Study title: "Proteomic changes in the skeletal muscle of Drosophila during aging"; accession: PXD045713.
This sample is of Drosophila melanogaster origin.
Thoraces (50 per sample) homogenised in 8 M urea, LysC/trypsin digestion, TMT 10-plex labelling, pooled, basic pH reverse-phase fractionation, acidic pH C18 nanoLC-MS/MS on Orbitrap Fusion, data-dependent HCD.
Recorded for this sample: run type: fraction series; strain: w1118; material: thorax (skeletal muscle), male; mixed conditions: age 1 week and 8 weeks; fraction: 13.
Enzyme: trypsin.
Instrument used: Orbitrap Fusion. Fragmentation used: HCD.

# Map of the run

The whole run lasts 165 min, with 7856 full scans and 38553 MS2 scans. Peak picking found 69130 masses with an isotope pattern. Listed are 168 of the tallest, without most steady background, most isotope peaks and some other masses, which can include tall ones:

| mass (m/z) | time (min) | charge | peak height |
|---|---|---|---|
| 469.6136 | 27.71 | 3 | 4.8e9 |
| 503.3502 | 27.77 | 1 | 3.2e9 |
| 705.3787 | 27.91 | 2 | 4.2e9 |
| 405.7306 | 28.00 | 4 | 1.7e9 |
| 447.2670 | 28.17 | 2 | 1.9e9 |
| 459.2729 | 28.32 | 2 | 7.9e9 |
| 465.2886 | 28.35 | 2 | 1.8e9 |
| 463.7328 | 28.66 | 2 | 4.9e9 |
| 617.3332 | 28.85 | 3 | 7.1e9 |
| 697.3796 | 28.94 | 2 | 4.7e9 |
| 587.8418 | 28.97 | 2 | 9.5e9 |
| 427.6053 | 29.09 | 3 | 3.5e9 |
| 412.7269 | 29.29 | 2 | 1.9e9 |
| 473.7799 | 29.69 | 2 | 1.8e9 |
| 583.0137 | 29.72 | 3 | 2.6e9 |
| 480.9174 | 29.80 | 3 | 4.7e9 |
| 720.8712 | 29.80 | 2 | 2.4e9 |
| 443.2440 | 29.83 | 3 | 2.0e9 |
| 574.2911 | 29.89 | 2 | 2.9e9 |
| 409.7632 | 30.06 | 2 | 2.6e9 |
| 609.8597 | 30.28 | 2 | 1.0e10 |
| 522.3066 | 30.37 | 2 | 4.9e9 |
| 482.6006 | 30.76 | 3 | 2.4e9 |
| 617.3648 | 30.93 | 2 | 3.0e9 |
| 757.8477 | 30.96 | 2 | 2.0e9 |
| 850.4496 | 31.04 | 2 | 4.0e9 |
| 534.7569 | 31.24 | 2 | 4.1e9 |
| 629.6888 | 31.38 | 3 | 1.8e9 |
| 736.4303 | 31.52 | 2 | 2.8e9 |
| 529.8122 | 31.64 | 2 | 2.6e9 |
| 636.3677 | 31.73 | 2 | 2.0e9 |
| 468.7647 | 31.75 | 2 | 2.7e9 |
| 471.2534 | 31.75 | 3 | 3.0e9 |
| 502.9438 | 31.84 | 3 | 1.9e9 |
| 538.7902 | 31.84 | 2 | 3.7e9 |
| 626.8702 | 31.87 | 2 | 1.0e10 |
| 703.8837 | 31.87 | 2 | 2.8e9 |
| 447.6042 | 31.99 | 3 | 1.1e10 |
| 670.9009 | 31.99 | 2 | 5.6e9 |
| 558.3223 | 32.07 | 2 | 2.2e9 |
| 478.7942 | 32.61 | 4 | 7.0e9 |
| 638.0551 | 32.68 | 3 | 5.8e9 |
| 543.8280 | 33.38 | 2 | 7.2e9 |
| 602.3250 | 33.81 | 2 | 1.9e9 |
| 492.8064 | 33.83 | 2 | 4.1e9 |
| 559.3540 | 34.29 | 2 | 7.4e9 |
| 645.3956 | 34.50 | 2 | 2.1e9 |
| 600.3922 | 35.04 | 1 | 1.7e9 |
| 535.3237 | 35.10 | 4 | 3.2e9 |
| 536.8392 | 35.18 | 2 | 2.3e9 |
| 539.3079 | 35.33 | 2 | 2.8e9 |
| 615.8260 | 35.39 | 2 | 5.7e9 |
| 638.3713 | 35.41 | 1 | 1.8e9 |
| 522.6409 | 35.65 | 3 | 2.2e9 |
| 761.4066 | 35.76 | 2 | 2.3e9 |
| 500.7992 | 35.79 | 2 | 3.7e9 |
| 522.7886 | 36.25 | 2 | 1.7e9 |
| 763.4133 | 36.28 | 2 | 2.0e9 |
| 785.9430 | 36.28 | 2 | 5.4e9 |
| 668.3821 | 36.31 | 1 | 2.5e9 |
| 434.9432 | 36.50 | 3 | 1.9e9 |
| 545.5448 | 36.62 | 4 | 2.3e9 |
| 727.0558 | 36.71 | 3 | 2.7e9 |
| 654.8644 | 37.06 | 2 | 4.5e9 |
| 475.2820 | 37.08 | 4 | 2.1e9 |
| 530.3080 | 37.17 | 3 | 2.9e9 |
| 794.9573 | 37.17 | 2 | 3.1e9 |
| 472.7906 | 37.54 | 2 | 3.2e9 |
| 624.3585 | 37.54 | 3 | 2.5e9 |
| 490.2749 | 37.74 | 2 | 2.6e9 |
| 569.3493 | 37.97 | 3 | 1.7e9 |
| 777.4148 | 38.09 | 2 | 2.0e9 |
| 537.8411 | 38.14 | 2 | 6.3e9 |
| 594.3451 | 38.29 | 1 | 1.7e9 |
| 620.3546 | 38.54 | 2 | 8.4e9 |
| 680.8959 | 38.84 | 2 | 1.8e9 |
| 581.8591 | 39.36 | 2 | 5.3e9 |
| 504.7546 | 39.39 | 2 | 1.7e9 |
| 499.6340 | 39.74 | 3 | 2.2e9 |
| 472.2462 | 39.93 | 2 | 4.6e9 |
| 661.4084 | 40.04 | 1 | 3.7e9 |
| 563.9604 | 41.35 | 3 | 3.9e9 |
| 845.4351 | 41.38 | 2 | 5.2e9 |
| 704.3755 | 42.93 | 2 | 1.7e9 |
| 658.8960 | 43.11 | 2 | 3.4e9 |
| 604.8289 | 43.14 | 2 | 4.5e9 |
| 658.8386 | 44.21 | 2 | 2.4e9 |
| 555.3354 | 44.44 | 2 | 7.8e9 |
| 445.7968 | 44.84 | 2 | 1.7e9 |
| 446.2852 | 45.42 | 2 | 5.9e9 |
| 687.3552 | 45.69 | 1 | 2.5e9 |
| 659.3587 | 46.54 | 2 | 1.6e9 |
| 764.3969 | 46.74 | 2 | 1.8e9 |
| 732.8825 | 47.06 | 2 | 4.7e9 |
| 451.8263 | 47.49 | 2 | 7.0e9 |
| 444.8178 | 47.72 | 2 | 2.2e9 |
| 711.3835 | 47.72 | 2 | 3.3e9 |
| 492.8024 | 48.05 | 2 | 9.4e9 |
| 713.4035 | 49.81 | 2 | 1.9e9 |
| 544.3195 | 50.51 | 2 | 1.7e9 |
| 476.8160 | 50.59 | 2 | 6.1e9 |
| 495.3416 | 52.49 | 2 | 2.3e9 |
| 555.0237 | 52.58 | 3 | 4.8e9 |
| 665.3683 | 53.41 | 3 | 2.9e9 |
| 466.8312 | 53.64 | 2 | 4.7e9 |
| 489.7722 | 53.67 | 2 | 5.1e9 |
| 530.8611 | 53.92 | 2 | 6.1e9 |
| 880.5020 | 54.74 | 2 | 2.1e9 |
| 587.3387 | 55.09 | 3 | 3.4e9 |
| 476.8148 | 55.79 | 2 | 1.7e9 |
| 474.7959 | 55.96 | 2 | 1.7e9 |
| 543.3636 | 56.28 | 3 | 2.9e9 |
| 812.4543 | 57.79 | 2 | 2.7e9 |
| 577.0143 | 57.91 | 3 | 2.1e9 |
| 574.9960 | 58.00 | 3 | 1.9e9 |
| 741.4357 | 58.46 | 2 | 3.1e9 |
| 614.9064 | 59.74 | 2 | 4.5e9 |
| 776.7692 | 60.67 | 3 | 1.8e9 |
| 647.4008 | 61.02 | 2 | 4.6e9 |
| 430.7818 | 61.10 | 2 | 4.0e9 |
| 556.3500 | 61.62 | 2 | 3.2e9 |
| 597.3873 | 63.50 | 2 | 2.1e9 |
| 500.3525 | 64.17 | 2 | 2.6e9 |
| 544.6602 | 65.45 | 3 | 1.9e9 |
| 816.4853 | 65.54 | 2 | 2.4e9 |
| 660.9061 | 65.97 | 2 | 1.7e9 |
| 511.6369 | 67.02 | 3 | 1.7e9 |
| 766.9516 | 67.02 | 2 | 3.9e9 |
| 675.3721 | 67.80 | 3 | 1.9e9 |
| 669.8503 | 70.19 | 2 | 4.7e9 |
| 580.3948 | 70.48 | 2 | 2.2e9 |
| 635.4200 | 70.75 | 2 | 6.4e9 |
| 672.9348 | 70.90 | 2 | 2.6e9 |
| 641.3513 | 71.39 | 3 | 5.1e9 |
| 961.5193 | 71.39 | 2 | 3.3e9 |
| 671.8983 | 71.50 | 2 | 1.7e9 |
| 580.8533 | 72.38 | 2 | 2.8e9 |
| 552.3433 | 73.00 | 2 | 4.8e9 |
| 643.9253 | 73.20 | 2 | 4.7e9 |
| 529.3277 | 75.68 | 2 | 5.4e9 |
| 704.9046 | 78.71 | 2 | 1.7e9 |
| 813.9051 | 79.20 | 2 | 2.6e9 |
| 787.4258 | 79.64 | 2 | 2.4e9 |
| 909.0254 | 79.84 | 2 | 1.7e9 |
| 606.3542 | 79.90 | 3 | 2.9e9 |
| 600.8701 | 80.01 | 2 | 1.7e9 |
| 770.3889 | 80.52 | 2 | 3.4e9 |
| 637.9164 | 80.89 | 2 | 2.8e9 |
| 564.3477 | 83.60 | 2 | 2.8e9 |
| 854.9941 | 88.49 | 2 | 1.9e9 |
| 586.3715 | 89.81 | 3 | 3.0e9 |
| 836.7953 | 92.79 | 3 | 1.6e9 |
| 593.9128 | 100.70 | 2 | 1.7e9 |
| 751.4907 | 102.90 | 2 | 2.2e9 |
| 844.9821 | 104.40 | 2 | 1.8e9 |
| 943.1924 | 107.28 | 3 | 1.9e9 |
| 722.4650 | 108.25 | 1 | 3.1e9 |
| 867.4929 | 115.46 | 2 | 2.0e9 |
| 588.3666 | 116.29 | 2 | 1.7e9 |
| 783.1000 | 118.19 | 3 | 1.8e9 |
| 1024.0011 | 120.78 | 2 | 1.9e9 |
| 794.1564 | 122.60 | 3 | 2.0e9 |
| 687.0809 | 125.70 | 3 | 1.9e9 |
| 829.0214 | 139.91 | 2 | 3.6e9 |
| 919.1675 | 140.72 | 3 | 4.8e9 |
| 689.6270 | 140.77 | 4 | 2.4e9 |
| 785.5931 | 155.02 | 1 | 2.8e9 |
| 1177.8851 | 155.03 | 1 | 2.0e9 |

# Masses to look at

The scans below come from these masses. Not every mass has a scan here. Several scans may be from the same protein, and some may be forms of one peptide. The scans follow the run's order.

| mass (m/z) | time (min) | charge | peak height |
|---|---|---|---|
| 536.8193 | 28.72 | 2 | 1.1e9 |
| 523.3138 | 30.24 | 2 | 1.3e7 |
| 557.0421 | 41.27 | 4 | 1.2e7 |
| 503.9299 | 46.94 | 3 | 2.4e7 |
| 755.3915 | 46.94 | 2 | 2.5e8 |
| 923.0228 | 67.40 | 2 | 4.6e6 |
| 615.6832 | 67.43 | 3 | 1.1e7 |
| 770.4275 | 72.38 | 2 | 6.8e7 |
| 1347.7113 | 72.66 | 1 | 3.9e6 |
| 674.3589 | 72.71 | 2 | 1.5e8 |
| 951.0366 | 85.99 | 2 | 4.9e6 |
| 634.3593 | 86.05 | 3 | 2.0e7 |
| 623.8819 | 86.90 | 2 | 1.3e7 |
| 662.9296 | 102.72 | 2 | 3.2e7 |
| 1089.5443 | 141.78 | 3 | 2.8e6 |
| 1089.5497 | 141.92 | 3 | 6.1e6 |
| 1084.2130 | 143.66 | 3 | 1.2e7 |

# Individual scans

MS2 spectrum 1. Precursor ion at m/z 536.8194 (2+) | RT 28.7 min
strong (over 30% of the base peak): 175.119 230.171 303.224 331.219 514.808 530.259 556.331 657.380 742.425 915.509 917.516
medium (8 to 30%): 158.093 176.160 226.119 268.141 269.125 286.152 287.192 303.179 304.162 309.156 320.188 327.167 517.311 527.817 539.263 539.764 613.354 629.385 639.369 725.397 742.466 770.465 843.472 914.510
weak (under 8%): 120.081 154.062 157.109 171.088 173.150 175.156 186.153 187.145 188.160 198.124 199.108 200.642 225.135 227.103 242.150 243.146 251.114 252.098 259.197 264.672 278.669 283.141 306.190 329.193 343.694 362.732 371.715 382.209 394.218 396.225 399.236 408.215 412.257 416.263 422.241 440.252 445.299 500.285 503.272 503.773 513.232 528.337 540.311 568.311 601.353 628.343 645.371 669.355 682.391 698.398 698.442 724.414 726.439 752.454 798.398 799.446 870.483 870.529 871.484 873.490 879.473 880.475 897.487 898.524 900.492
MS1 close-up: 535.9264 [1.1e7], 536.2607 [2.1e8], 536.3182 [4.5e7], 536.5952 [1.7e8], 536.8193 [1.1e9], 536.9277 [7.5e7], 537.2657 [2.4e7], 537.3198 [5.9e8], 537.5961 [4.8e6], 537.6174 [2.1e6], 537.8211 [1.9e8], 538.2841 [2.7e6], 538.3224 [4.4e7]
Assignments:
y1 +R	175.119
y2 +Q	303.179
y3 +I	416.263
y4 +T	517.311
y5 +Q	645.371
y6 +P	742.425
y6^2	371.715
b1 +[TMT6plex]-T	331.219
b3 +PQ	556.331
b4 +T	657.380
b5 +I	770.465
b6 +Q	898.524
y1-H2O	157.109
y1-NH3	158.093
y2-NH3	286.152
y3-NH3	399.236
y4-NH3	500.285
y5-NH3	628.343
y6-H2O	724.414
y6-NH3	725.397
b4-H2O	639.369
b5-H2O	752.454
a1	303.224
a3	528.337
a4	629.385
a5	742.466
a6	870.529
prec-H2O^2	527.817
int PQ-CO	198.124
int PQ	226.119
int IQ	242.150
int PQT-H2O	309.156
int PQT	327.167
int PQTI	440.252
int PQTIQ	568.311
whole tag	230.171
Top candidate: [TMT6plex]-TPQTIQR (firm)
Protein: Clathrin heavy chain (Chc, P29742)

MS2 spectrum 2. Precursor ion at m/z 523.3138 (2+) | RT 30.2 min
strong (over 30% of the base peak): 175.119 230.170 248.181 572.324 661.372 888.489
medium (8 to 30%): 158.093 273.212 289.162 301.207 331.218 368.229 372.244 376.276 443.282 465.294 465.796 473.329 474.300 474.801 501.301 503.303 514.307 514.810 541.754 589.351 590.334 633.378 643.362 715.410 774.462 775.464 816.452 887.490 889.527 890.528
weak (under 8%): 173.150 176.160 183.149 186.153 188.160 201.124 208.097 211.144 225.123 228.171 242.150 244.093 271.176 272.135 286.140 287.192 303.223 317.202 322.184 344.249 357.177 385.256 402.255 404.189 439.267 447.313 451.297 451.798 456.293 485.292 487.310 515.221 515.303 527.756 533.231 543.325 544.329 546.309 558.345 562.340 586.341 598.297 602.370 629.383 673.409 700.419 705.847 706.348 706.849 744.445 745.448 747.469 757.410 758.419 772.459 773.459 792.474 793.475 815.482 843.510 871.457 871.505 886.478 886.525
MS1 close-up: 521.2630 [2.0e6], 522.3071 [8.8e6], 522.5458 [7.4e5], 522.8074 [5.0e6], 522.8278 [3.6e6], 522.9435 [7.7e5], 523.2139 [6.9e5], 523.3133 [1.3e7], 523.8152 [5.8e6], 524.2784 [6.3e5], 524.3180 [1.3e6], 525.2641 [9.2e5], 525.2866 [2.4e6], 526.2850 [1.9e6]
Assignments:
y1 +R	175.119
y3 +PL	385.256
y4 +A	456.293
y5 +S	543.325
y7 +AT	715.410
b1 +[TMT6plex]-T	331.218
b2 +A	402.255
b3 +T	503.303
b4 +S	590.334
b5 +A	661.372
b6 +P	758.419
b7 +L	871.505
y1-NH3	158.093
y2-NH3	271.176
y3-NH3	368.229
y4-NH3	439.267
b3-H2O	485.292
b4-H2O	572.324
b5-H2O	643.362
a1	303.223
a4	562.340
a5	633.378
a7	843.510
prec-H2O^2	514.307
int TSAP	357.177
whole tag	230.170
prec-H2O^2+i	514.810
Top candidate: [TMT6plex]-TATSAPLR (firm)
Protein: LD36945p (Dmel\CG16812, Q9VK18)

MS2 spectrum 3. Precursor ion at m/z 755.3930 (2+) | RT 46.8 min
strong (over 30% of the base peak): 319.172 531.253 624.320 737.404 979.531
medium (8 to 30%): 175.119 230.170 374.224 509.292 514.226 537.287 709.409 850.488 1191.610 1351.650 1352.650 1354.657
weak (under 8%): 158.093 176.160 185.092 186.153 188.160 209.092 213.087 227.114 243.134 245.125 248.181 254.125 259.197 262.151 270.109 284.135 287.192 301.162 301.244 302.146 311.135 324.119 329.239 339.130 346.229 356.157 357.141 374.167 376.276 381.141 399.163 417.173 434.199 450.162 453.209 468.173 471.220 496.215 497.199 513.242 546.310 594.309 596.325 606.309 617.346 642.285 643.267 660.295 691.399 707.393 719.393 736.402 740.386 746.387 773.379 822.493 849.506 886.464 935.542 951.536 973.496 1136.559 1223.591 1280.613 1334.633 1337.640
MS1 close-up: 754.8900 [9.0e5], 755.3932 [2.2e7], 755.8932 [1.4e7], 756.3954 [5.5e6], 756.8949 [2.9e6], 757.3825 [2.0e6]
Assignments:
y1 +R	175.119
y2 +S	262.151
y3 +G	319.172
y4 +D	434.199
y5 +P	531.253
y6 +E	660.295
y7 +I	773.379
y8 +L	886.464
y9 +S	973.496
y10 +Y	1136.559
y11 +S	1223.591
b1 +[TMT6plex]-G	287.192
b2 +S	374.224
b3 +Y	537.287
b4 +S	624.320
b5 +L	737.404
b6 +I	850.488
b7 +E	979.531
b9 +PD	1191.610
y1-NH3	158.093
y2-NH3	245.125
y3-H2O	301.162
y3-NH3	302.146
y4-NH3	417.173
y5-H2O	513.242
y5-NH3	514.226
y6-H2O	642.285
y6-NH3	643.267
b4-H2O	606.309
b5-H2O	719.393
a1	259.197
a2	346.229
a3	509.292
a4	596.325
a5	709.409
a6	822.493
a7	951.536
prec-H2O^2	746.387
int PD-CO	185.092
int PD	213.087
int IE	243.134
int PDG	270.109
int PDGS	357.141
whole tag	230.170
Top candidate: [TMT6plex]-GSYSLIEPDGSR (firm)
Protein: Cuticular protein 64Ad (Cpr64Ad, Q9VZF9)

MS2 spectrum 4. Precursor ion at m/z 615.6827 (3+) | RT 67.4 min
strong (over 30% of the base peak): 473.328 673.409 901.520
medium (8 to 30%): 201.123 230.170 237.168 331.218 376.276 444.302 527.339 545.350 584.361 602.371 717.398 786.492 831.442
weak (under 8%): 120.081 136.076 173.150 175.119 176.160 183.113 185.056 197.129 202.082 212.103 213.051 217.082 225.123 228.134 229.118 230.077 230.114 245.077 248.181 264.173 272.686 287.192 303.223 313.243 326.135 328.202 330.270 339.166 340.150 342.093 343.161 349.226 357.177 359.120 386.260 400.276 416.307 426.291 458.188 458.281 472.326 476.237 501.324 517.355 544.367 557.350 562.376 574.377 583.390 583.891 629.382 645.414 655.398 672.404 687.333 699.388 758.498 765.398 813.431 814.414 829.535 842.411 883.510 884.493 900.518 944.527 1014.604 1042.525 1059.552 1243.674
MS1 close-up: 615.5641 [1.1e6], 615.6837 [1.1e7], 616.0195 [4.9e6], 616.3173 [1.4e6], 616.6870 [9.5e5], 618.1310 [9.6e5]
Assignments:
y1 +K[TMT6plex]	376.276
y2 +P	473.328
y2^2	237.168
y3 +E	602.371
y4 +D	717.398
y5 +N	831.442
y6 +I	944.527
y7 +D	1059.552
b1 +[TMT6plex]-T	331.218
b2 +L	444.302
b3 +T	545.350
b4 +Q	673.409
b5 +I	786.492
b6 +D	901.520
b7 +I	1014.604
b9 +ND	1243.674
y3-H2O	584.361
y4-H2O	699.388
y5-H2O	813.431
y5-NH3	814.414
y7-NH3	1042.525
b2-H2O	426.291
b3-H2O	527.339
b4-H2O	655.398
b6-H2O	883.510
b6-NH3	884.493
a1	303.223
a2	416.307
a3	517.355
a4	645.414
a5	758.498
int ID-CO	201.123
int ND-CO	202.082
int TQ-H2O	212.103
int DE-CO	217.082
int IN	228.134
int ID	229.118
int ND	230.077
int TQ	230.114
int DE	245.077
int DIN	343.161
int QID	357.177
int NDE	359.120
int DIND	458.188
whole tag	230.170
Top candidate: [TMT6plex]-TLTQIDINDEPK[TMT6plex] (firm)
Protein: Uncharacterized protein, isoform C (Dmel\CG31635, M9PCB8)

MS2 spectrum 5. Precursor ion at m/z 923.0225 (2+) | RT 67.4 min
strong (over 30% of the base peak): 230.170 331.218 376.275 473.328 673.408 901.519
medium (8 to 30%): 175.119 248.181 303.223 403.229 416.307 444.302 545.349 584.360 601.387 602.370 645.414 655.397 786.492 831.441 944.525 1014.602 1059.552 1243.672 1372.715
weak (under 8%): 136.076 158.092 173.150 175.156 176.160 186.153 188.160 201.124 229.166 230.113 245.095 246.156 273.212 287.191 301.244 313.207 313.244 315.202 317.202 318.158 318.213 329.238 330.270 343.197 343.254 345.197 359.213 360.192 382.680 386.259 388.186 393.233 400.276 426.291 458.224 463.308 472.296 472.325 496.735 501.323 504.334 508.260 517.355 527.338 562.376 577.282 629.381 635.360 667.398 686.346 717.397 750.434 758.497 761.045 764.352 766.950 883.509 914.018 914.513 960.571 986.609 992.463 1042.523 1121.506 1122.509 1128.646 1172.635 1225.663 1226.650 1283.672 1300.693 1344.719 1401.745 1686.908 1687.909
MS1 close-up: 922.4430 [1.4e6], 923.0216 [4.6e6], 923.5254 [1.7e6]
Same neutral mass as scan 4, at another charge and at about the same time. Recurring here: that scan's b9, y1, y2, y3, y4, y5, y6 and y7.
Assignments:
y1 +K[TMT6plex]	376.275
y2 +P	473.328
y3 +E	602.370
y4 +D	717.397
y5 +N	831.441
y6 +I	944.525
y7 +D	1059.552
y8 +I	1172.635
y9 +Q	1300.693
y10 +T	1401.745
b1 +[TMT6plex]-T	331.218
b2 +L	444.302
b3 +T	545.349
b4 +Q	673.408
b5 +I	786.492
b6 +D	901.519
b7 +I	1014.602
b8 +N	1128.646
b9 +D	1243.672
b10 +E	1372.715
y3-H2O	584.360
y7-NH3	1042.523
y9-NH3	1283.672
b2-H2O	426.291
b3-H2O	527.338
b4-H2O	655.397
b6-H2O	883.509
b9-H2O	1225.663
b9-NH3	1226.650
a1	303.223
a2	416.307
a3	517.355
a4	645.414
a5	758.497
a7	986.609
a10	1344.719
prec-H2O^2	914.018
prec-NH3^2	914.513
int TQ	230.113
int LTQ	343.197
int TQID	458.224
whole tag	230.170
Top candidate: [TMT6plex]-TLTQIDINDEPK[TMT6plex] (firm)
Protein: Uncharacterized protein, isoform C (Dmel\CG31635, M9PCB8)

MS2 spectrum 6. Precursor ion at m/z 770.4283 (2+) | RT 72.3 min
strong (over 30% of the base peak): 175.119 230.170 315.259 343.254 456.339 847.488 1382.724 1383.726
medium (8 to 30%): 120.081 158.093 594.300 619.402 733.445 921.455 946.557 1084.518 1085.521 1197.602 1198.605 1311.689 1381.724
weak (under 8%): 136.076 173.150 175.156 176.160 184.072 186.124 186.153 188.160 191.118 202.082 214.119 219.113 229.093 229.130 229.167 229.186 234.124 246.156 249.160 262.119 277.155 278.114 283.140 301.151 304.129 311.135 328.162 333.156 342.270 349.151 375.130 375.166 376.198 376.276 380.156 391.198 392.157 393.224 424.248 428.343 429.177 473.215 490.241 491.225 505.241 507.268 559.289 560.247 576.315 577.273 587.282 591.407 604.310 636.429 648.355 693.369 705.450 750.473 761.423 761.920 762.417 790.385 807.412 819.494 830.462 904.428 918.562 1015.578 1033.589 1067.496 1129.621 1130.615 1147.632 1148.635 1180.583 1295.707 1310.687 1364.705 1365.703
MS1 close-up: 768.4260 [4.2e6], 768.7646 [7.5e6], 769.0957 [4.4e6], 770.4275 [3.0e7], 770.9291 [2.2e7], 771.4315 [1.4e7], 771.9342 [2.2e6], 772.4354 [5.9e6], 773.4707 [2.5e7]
Assignments:
y1 +R	175.119
y2 +A	246.156
y3 +F	393.224
y4 +N	507.268
y5 +S	594.300
y6 +V	693.369
y7 +N	807.412
y8 +N	921.455
y9 +Y	1084.518
y10 +L	1197.602
b1 +[TMT6plex]-L	343.254
b2 +L	456.339
b3 +Y	619.402
b4 +N	733.445
b5 +N	847.488
b6 +V	946.557
b7 +S	1033.589
b8 +N	1147.632
y1-NH3	158.093
y2-NH3	229.130
y3-NH3	376.198
y4-NH3	490.241
y5-NH3	577.273
y7-NH3	790.385
y8-NH3	904.428
y9-NH3	1067.496
y10-NH3	1180.583
b5-NH3	830.462
b7-H2O	1015.578
b8-H2O	1129.621
b8-NH3	1130.615
a1	315.259
a2	428.343
a3	591.407
a4	705.450
a5	819.494
a6	918.562
prec-H2O^2	761.423
prec-NH3^2	761.920
int SN-H2O	184.072
int NV-CO	186.124
int FA-CO	191.118
int SN	202.082
int NV	214.119
int FA	219.113
int NN	229.093
int NF-CO	234.124
int LY-CO	249.160
int NF	262.119
int LY	277.155
int YN	278.114
int NVS-H2O	283.140
int NVS	301.151
int NNV	328.162
int NFA	333.156
int SNF	349.151
int LYN	391.198
int YNN	392.157
int YNNV	491.225
int LYNN	505.241
imm F	120.081
imm Y	136.076
whole tag	230.170
prec-NH3^2+i	762.417
y9+i	1085.521
b8+i	1148.635
y10+i	1198.605
Top candidate: [TMT6plex]-LLYNNVSNFAR (firm)
Protein: Clathrin heavy chain (Chc, P29742)

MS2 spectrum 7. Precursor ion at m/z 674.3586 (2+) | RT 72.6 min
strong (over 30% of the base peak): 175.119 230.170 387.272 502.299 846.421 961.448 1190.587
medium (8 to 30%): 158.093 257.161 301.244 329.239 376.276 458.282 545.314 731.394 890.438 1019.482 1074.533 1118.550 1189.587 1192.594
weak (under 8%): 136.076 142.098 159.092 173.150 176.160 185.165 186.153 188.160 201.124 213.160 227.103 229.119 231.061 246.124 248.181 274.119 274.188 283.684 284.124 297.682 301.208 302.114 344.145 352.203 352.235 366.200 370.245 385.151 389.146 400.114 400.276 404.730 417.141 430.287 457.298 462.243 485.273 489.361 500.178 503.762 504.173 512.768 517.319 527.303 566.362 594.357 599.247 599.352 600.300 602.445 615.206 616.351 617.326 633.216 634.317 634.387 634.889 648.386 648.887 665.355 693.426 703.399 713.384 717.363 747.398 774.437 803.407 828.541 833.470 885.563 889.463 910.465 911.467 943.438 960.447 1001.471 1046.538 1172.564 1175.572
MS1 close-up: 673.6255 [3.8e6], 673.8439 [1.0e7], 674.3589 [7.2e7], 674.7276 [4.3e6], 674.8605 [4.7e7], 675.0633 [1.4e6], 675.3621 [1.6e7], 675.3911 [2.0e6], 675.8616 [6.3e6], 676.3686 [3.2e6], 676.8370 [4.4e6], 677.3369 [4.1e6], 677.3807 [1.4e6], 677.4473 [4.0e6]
Assignments:
y1 +R	175.119
y2 +V	274.188
y3 +L	387.272
y4 +D	502.299
y5 +D	617.326
y6 +W	803.407
y7 +S	890.438
y8 +E	1019.482
b1 +[TMT6plex]-V	329.239
b2 +E	458.282
b3 +S	545.314
b4 +W	731.394
b5 +D	846.421
b6 +D	961.448
b7 +L	1074.533
y1-NH3	158.093
y2-NH3	257.161
y3-NH3	370.245
y4-NH3	485.273
y5-NH3	600.300
y8-H2O	1001.471
b3-H2O	527.303
b4-H2O	713.384
b6-H2O	943.438
a1	301.244
a2	430.287
a3	517.319
a4	703.399
a7	1046.538
prec-H2O^2	665.355
int LV-CO	185.165
int DL-CO	201.124
int LV	213.160
int DL	229.119
int DD	231.061
int SW-CO	246.124
int SW	274.119
int WD	302.114
int DDL	344.145
int SWD	389.146
int WDD	417.141
int SWDD	504.173
imm W	159.092
whole tag	230.170
Top candidate: [TMT6plex]-VESWDDLVR (firm)
Protein: Clathrin heavy chain (Chc, P29742)

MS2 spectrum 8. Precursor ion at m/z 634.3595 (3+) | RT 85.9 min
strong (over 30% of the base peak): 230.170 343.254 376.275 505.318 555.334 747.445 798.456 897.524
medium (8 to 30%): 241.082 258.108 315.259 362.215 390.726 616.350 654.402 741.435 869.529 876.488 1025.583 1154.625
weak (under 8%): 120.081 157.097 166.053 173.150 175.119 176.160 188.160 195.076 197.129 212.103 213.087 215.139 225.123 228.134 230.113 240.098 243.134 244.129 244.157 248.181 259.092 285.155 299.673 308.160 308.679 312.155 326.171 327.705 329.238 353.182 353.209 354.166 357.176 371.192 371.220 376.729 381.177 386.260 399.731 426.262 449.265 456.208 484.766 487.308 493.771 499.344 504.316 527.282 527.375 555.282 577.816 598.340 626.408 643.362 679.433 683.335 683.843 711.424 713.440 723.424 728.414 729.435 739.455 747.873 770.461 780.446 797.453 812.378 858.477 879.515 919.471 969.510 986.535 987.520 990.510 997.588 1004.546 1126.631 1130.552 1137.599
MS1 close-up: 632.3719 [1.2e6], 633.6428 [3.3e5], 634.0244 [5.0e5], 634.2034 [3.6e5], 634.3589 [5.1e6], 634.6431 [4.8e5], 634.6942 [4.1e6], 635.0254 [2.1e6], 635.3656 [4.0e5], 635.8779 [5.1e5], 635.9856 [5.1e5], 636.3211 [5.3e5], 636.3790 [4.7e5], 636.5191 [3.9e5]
Assignments:
y1 +K[TMT6plex]	376.275
y2 +E	505.318
y4 +LE	747.445
y5 +E	876.488
y6 +Q	1004.546
b1 +[TMT6plex]-I	343.254
b3 +PD	555.334
b4 +V	654.402
b5 +S	741.435
b6 +G	798.456
b7 +V	897.524
b8 +Q	1025.583
b9 +E	1154.625
y2-H2O	487.308
y2-H2O^2	244.157
y3-H2O	616.350
y3-H2O^2	308.679
y4-H2O	729.435
y5-H2O	858.477
y6-H2O	986.535
y6-NH3	987.520
y6-H2O^2	493.771
b5-H2O	723.424
b6-H2O	780.446
b7-H2O	879.515
b9-NH3	1137.599
a1	315.259
a4	626.408
a5	713.440
a6	770.461
a7	869.529
a8	997.588
a9	1126.631
int GV	157.097
int PD	213.087
int EL-CO	215.139
int EL-H2O	225.123
int VQ	228.134
int QE-CO	230.113
int QE-H2O	240.098
int EE-H2O	241.082
int EL	243.134
int VSG	244.129
int QE	258.108
int EE	259.092
int GVQ	285.155
int PDV	312.155
int QEL-H2O	353.182
int VQE	357.176
int QEL	371.192
int PDVSG	456.208
whole tag	230.170
Top candidate: [TMT6plex]-IPDVSGVQELEEK[TMT6plex] (firm)
Protein: RE73786p (CG12945, Q8IGK2)

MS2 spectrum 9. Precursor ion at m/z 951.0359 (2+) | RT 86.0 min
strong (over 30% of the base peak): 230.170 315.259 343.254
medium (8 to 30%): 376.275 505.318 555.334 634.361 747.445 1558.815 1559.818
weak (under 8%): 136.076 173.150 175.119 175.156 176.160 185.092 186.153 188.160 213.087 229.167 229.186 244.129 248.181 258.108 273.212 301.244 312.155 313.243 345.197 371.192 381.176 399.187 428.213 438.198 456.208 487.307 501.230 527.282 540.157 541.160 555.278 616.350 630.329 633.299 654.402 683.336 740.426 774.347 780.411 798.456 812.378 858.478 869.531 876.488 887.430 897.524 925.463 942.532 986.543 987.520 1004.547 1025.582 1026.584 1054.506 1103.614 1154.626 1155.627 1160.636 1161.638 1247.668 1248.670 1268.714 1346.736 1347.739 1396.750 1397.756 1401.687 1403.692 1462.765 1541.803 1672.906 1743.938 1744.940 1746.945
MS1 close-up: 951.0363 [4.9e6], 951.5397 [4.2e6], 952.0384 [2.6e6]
Same neutral mass as scan 8, at another charge and at about the same time. The peaks in common include scan 8's b7, b8, b9, y1, y2, y4, y5 and y6.
Assignments:
y1 +K[TMT6plex]	376.275
y2 +E	505.318
y3 +E	634.361
y4 +L	747.445
y5 +E	876.488
y6 +Q	1004.547
y7 +V	1103.614
y8 +G	1160.636
y9 +S	1247.668
y10 +V	1346.736
y12 +PD	1558.815
b1 +[TMT6plex]-I	343.254
b3 +PD	555.334
b4 +V	654.402
b6 +SG	798.456
b7 +V	897.524
b8 +Q	1025.582
b9 +E	1154.626
b11 +LE	1396.750
y2-H2O	487.307
y3-H2O	616.350
y5-H2O	858.478
y6-H2O	986.543
y6-NH3	987.520
a1	315.259
a7	869.531
int PD-CO	185.092
int PD	213.087
int VSG	244.129
int QE	258.108
int PDV	312.155
int QEL	371.192
int PDVS	399.187
int PDVSG	456.208
int PDVSGV	555.278
whole tag	230.170
b8+i	1026.584
b9+i	1155.627
y8+i	1161.638
y9+i	1248.670
y10+i	1347.739
b11+i	1397.756
y12+i	1559.818
Top candidate: [TMT6plex]-IPDVSGVQELEEK[TMT6plex] (firm)
Protein: RE73786p (CG12945, Q8IGK2)

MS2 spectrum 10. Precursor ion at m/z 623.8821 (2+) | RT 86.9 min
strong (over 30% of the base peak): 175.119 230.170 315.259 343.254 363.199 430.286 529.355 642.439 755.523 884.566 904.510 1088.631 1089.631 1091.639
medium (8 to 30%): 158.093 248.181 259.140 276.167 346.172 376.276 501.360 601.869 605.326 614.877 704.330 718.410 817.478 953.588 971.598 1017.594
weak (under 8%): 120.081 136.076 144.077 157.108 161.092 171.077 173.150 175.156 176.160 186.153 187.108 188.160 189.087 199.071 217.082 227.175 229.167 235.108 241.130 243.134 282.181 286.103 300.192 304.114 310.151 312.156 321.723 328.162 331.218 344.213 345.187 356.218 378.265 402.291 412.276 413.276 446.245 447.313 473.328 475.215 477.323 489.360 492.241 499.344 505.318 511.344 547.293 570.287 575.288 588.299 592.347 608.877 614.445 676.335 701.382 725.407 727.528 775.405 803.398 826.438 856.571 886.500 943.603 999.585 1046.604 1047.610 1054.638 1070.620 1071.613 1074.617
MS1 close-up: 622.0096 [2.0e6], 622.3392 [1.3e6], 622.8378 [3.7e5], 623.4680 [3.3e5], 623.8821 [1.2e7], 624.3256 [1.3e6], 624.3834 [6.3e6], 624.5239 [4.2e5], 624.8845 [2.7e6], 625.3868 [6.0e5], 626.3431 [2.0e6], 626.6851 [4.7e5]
Assignments:
y1 +R	175.119
y2 +T	276.167
y3 +S	363.199
y4 +E	492.241
y5 +L	605.326
y6 +L	718.410
y7 +V	817.478
y8 +S	904.510
b1 +[TMT6plex]-L	343.254
b2 +S	430.286
b3 +V	529.355
b4 +L	642.439
b5 +L	755.523
b6 +E	884.566
b7 +S	971.598
y1-H2O	157.108
y1-NH3	158.093
y2-NH3	259.140
y3-H2O	345.187
y3-NH3	346.172
y4-NH3	475.215
y5-NH3	588.299
y6-NH3	701.382
y8-H2O	886.500
b2-H2O	412.276
b3-H2O	511.344
b7-H2O	953.588
b8-H2O	1054.638
a1	315.259
a2	402.291
a3	501.360
a4	614.445
a5	727.528
a6	856.571
a7	943.603
prec-H2O^2	614.877
int ST-CO	161.092
int ST-H2O	171.077
int SV	187.108
int ST	189.087
int ES-H2O	199.071
int ES	217.082
int LL	227.175
int LE	243.134
int SVL-H2O	282.181
int SVL	300.192
int LLE	356.218
int SVLL	413.276
whole tag	230.170
Top candidate: [TMT6plex]-LSVLLESTR (firm)
Protein: Uncharacterized protein, isoform C (Dmel\CG31635, M9PCB8)

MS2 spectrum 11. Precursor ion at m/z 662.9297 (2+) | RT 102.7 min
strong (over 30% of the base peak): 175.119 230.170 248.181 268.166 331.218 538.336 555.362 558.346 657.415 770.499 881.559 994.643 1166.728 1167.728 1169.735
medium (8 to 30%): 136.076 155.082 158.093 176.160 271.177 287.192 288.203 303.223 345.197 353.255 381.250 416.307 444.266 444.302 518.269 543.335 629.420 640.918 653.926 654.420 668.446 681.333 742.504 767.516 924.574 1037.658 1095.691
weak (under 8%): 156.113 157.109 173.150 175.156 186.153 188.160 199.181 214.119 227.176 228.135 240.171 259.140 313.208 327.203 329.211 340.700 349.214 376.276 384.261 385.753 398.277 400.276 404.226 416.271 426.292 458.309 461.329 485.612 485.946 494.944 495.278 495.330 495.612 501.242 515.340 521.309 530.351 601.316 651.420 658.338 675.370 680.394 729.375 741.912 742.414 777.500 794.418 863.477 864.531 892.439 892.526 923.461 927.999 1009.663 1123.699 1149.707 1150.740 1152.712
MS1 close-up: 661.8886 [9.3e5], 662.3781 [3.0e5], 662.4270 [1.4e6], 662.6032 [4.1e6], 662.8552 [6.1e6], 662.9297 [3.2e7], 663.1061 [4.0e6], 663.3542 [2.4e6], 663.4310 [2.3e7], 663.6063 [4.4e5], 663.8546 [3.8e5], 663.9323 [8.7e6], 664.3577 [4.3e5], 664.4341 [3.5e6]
Assignments:
y1 +R	175.119
y2 +I	288.203
y4 +GL	458.309
y5 +P	555.362
y6 +L	668.446
y7 +V	767.516
y7^2	384.261
y8 +N	881.559
y9 +L	994.643
b1 +[TMT6plex]-T	331.218
b2 +L	444.302
b3 +N	558.346
b4 +V	657.415
b5 +L	770.499
b7 +PG	924.574
b8 +L	1037.658
b9 +I	1150.740
y1-H2O	157.109
y1-NH3	158.093
y2-NH3	271.177
y5-NH3	538.336
y6-NH3	651.420
y8-NH3	864.531
b2-H2O	426.292
a1	303.223
a2	416.307
a3	530.351
a4	629.420
a5	742.504
a8	1009.663
prec-H2O^2	653.926
prec-NH3^2	654.420
int PG	155.082
int LI-CO	199.181
int NV	214.119
int LI	227.176
int LN	228.135
int LPG	268.166
int LNV	327.203
int LPGL	381.250
whole tag	230.170
Top candidate: [TMT6plex]-TLNVLPGLIR (firm)
Protein: Protein misato (mst, O01939)

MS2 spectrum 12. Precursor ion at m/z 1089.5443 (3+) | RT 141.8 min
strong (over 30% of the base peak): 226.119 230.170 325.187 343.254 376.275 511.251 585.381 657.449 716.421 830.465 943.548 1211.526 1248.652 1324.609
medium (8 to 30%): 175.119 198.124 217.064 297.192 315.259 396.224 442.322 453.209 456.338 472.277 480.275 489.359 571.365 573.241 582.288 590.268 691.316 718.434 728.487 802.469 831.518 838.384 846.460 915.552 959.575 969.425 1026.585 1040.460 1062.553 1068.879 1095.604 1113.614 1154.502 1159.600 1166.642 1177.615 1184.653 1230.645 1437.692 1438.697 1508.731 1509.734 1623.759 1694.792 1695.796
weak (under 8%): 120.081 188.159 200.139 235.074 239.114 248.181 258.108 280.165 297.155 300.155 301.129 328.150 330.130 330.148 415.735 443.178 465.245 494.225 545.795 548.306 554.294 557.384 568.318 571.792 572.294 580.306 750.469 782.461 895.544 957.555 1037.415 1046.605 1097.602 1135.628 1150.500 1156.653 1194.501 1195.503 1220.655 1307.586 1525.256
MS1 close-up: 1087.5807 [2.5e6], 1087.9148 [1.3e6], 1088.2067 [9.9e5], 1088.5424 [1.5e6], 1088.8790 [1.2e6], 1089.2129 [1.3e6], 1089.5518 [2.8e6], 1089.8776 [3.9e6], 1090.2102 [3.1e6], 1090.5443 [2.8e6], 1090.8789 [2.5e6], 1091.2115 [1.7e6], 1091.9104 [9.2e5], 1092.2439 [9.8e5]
Assignments:
y1 +R	175.119
y3 +YD	453.209
y4 +H	590.268
y5 +T	691.316
y6 +F	838.384
y7 +M	969.425
y8 +A	1040.460
y9 +N	1154.502
y10 +G	1211.526
y11 +L	1324.609
y12 +I	1437.692
y13 +A	1508.731
y14 +D	1623.759
y15 +A	1694.792
b1 +[TMT6plex]-L	343.254
b2 +L	456.338
b3 +E	585.381
b4 +M	716.421
b5 +N	830.465
b6 +L	943.548
b8 +M[Oxidation]S	1177.615
b9 +A	1248.652
y4-NH3	573.241
y10-NH3	1194.501
y11-NH3	1307.586
b7-CH4SO	1026.585
b8-CH4SO	1113.614
b8-H2O	1159.600
b9-CH4SO	1184.653
b9-H2O	1230.645
a1	315.259
a3	557.384
a5	802.469
a6	915.552
a9	1220.655
int PQ-CO	198.124
int M[Oxidation]S-H2O	217.064
int PQ	226.119
int M[Oxidation]S	235.074
int TH	239.114
int ADA	258.108
int APQ	297.155
int DAI	300.155
int HY	301.129
int PQV	325.187
int APQV	396.224
int PQVAD	511.251
int PQVADA	582.288
imm F	120.081
whole tag	230.170
y10-NH3+i	1195.503
y12+i	1438.697
y13+i	1509.734
y15+i	1695.796
Top candidate: [TMT6plex]-LLEMNLM[Oxidation]SAPQVADAILGNAMFTHYDR (firm)
Protein: Clathrin heavy chain (Chc, P29742)

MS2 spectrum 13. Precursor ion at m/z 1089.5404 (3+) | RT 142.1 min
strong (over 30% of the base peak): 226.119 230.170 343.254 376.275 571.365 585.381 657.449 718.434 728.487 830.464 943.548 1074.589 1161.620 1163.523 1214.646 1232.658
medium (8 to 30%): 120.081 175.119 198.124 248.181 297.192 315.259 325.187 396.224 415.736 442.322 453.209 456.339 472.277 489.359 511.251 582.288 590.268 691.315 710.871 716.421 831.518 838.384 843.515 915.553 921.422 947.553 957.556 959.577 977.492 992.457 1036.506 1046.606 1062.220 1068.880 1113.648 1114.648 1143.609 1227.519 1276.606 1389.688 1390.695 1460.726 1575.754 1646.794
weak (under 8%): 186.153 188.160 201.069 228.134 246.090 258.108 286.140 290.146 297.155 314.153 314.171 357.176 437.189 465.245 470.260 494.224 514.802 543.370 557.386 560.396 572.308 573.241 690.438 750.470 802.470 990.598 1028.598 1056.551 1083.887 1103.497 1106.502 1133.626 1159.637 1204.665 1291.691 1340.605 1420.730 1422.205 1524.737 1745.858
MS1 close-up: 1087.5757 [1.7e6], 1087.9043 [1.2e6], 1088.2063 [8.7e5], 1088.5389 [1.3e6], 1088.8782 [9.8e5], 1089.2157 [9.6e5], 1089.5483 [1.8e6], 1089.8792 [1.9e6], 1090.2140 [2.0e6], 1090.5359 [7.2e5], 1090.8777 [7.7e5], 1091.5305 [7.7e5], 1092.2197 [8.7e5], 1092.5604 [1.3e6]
The same precursor as scan 12 and at about the same time. A modification may sit on another residue here, which would move the fragments between the two sites. Recurring here: that scan's b4, b5, b6, y1, y3, y4, y5 and y6.
Assignments:
y1 +R	175.119
y2 +D	290.146
y3 +Y	453.209
y4 +H	590.268
y5 +T	691.315
y6 +F	838.384
y10	1227.519
y11 +L	1340.605
y13 +AI	1524.737
b1 +[TMT6plex]-L	343.254
b2 +L	456.339
b3 +E	585.381
b4 +M	716.421
b5 +N	830.464
b6 +L	943.548
b7 +M	1074.589
b8 +S	1161.620
b9 +A	1232.658
y4-NH3	573.241
y7-CH4SO	921.422
y8-CH4SO	992.457
y9-CH4SO	1106.502
y10-CH4SO	1163.523
y11-CH4SO	1276.606
y12-CH4SO	1389.688
y13-CH4SO	1460.726
y14-CH4SO	1575.754
y15-CH4SO	1646.794
y16-CH4SO	1745.858
b8-H2O	1143.609
b9-H2O	1214.646
a1	315.259
a3	557.386
a5	802.470
a6	915.553
a8	1133.626
a9	1204.665
int ADA	258.108
int VAD	286.140
int APQ	297.155
int PQV	325.187
int VADA	357.176
int APQV	396.224
int PQVAD	511.251
int PQVADA	582.288
imm F	120.081
whole tag	230.170
y12-CH4SO+i	1390.695
Top candidate: [TMT6plex]-LLEMNLMSAPQVADAILGNAM[Oxidation]FTHYDR (firm)
Protein: Clathrin heavy chain (Chc, P29742)

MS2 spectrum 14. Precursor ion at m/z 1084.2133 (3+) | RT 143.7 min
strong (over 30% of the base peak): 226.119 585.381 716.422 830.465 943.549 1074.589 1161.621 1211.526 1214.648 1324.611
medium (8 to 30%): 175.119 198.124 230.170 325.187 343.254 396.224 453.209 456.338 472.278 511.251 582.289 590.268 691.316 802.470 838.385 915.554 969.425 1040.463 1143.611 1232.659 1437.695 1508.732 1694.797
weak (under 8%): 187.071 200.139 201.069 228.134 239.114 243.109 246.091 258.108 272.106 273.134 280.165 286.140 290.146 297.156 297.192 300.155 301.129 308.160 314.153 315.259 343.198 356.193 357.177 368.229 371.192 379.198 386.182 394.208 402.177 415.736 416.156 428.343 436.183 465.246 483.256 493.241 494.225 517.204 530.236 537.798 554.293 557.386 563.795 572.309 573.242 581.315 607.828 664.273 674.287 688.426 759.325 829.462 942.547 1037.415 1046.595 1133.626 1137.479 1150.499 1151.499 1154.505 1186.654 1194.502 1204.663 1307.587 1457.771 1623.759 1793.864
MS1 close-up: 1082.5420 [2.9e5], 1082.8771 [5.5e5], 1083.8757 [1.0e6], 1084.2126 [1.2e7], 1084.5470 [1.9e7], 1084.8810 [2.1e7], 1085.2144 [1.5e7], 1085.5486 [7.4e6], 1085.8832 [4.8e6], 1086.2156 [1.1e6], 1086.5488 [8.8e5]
Against scan 13, this peptide measures about 15.98 Da lighter. Shared peaks include scan 13's b8, b9, y1, y2, y3, y4, y5 and y6. Moved by the same mass: scan 13's y10 to 1211.526, y11 to 1324.611, y13 to 1508.732.
Assignments:
y1 +R	175.119
y2 +D	290.146
y3 +Y	453.209
y4 +H	590.268
y5 +T	691.316
y6 +F	838.385
y7 +M	969.425
y8 +A	1040.463
y9 +N	1154.505
y10 +G	1211.526
y11 +L	1324.611
y12 +I	1437.695
y13 +A	1508.732
y14 +D	1623.759
y15 +A	1694.797
y16 +V	1793.864
b1 +[TMT6plex]-L	343.254
b2 +L	456.338
b3 +E	585.381
b4 +M	716.422
b5 +N	830.465
b6 +L	943.549
b7 +M	1074.589
b8 +S	1161.621
b9 +A	1232.659
b11 +PQ	1457.771
y3-NH3	436.183
y4-NH3	573.242
y5-NH3	674.287
y9-NH3	1137.479
y10-NH3	1194.502
y11-NH3	1307.587
b8-H2O	1143.611
b9-H2O	1214.648
a1	315.259
a2	428.343
a3	557.386
a4	688.426
a5	802.470
a6	915.554
a7	1046.595
a8	1133.626
a9	1204.663
int AD	187.071
int PQ-CO	198.124
int NL-CO	200.139
int PQ	226.119
int NL	228.134
int TH	239.114
int GNA	243.109
int MN	246.091
int ADA	258.108
int HY-CO	273.134
int VAD	286.140
int APQ	297.156
int DAI	300.155
int HY	301.129
int PQV	325.187
int LGNA	356.193
int VADA	357.177
int ADAI	371.192
int FTH	386.182
int APQV	396.224
int THY	402.177
int HYD	416.156
int PQVAD	511.251
int THYD	517.204
int PQVADA	582.289
whole tag	230.170
Top candidate: [TMT6plex]-LLEMNLMSAPQVADAILGNAMFTHYDR (firm)
Protein: Clathrin heavy chain (Chc, P29742)

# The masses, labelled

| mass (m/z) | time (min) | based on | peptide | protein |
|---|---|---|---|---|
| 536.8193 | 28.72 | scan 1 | [TMT6plex]-TPQTIQR | Chc |
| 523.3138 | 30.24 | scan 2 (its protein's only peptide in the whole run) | [TMT6plex]-TATSAPLR | LD36945p (Q9VK18) (rests on one peptide) |
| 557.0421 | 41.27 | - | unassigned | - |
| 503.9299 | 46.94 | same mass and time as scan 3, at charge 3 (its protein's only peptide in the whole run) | [TMT6plex]-GSYSLIEPDGSR | Cpr64Ad (rests on one peptide) |
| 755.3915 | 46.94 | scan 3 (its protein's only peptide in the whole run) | [TMT6plex]-GSYSLIEPDGSR | Cpr64Ad (rests on one peptide) |
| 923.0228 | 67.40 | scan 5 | [TMT6plex]-TLTQIDINDEPK[TMT6plex] | Uncharacterized protein, isoform C (M9PCB8) |
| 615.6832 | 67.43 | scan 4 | [TMT6plex]-TLTQIDINDEPK[TMT6plex] | Uncharacterized protein, isoform C (M9PCB8) |
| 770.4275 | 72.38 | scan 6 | [TMT6plex]-LLYNNVSNFAR | Chc |
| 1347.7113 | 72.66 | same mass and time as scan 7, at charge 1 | [TMT6plex]-VESWDDLVR | Chc |
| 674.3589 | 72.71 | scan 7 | [TMT6plex]-VESWDDLVR | Chc |
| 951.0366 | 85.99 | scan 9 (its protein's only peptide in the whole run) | [TMT6plex]-IPDVSGVQELEEK[TMT6plex] | RE73786p (Q8IGK2) (rests on one peptide) |
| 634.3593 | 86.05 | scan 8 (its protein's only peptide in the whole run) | [TMT6plex]-IPDVSGVQELEEK[TMT6plex] | RE73786p (Q8IGK2) (rests on one peptide) |
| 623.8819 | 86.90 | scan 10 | [TMT6plex]-LSVLLESTR | Uncharacterized protein, isoform C (M9PCB8) |
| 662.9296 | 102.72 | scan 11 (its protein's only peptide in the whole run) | [TMT6plex]-TLNVLPGLIR | mst (rests on one peptide) |
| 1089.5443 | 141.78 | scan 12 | [TMT6plex]-LLEMNLM[Oxidation]SAPQVADAILGNAMFTHYDR | Chc |
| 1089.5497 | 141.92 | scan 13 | [TMT6plex]-LLEMNLMSAPQVADAILGNAM[Oxidation]FTHYDR | Chc |
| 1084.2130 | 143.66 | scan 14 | [TMT6plex]-LLEMNLMSAPQVADAILGNAMFTHYDR | Chc |

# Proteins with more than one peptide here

- Scans 1, 6, 7, 12, 13 and 14: 4 peptides of Clathrin heavy chain (Chc, P29742). These scans cover residues 394-400, 585-611, 1148-1156 and 1217-1227 of its 1678 residues.
- Scans 4, 5 and 10: 2 peptides of Uncharacterized protein, isoform C (Dmel\CG31635, M9PCB8). These scans cover residues 820-828 and 1117-1128 of its 1805 residues.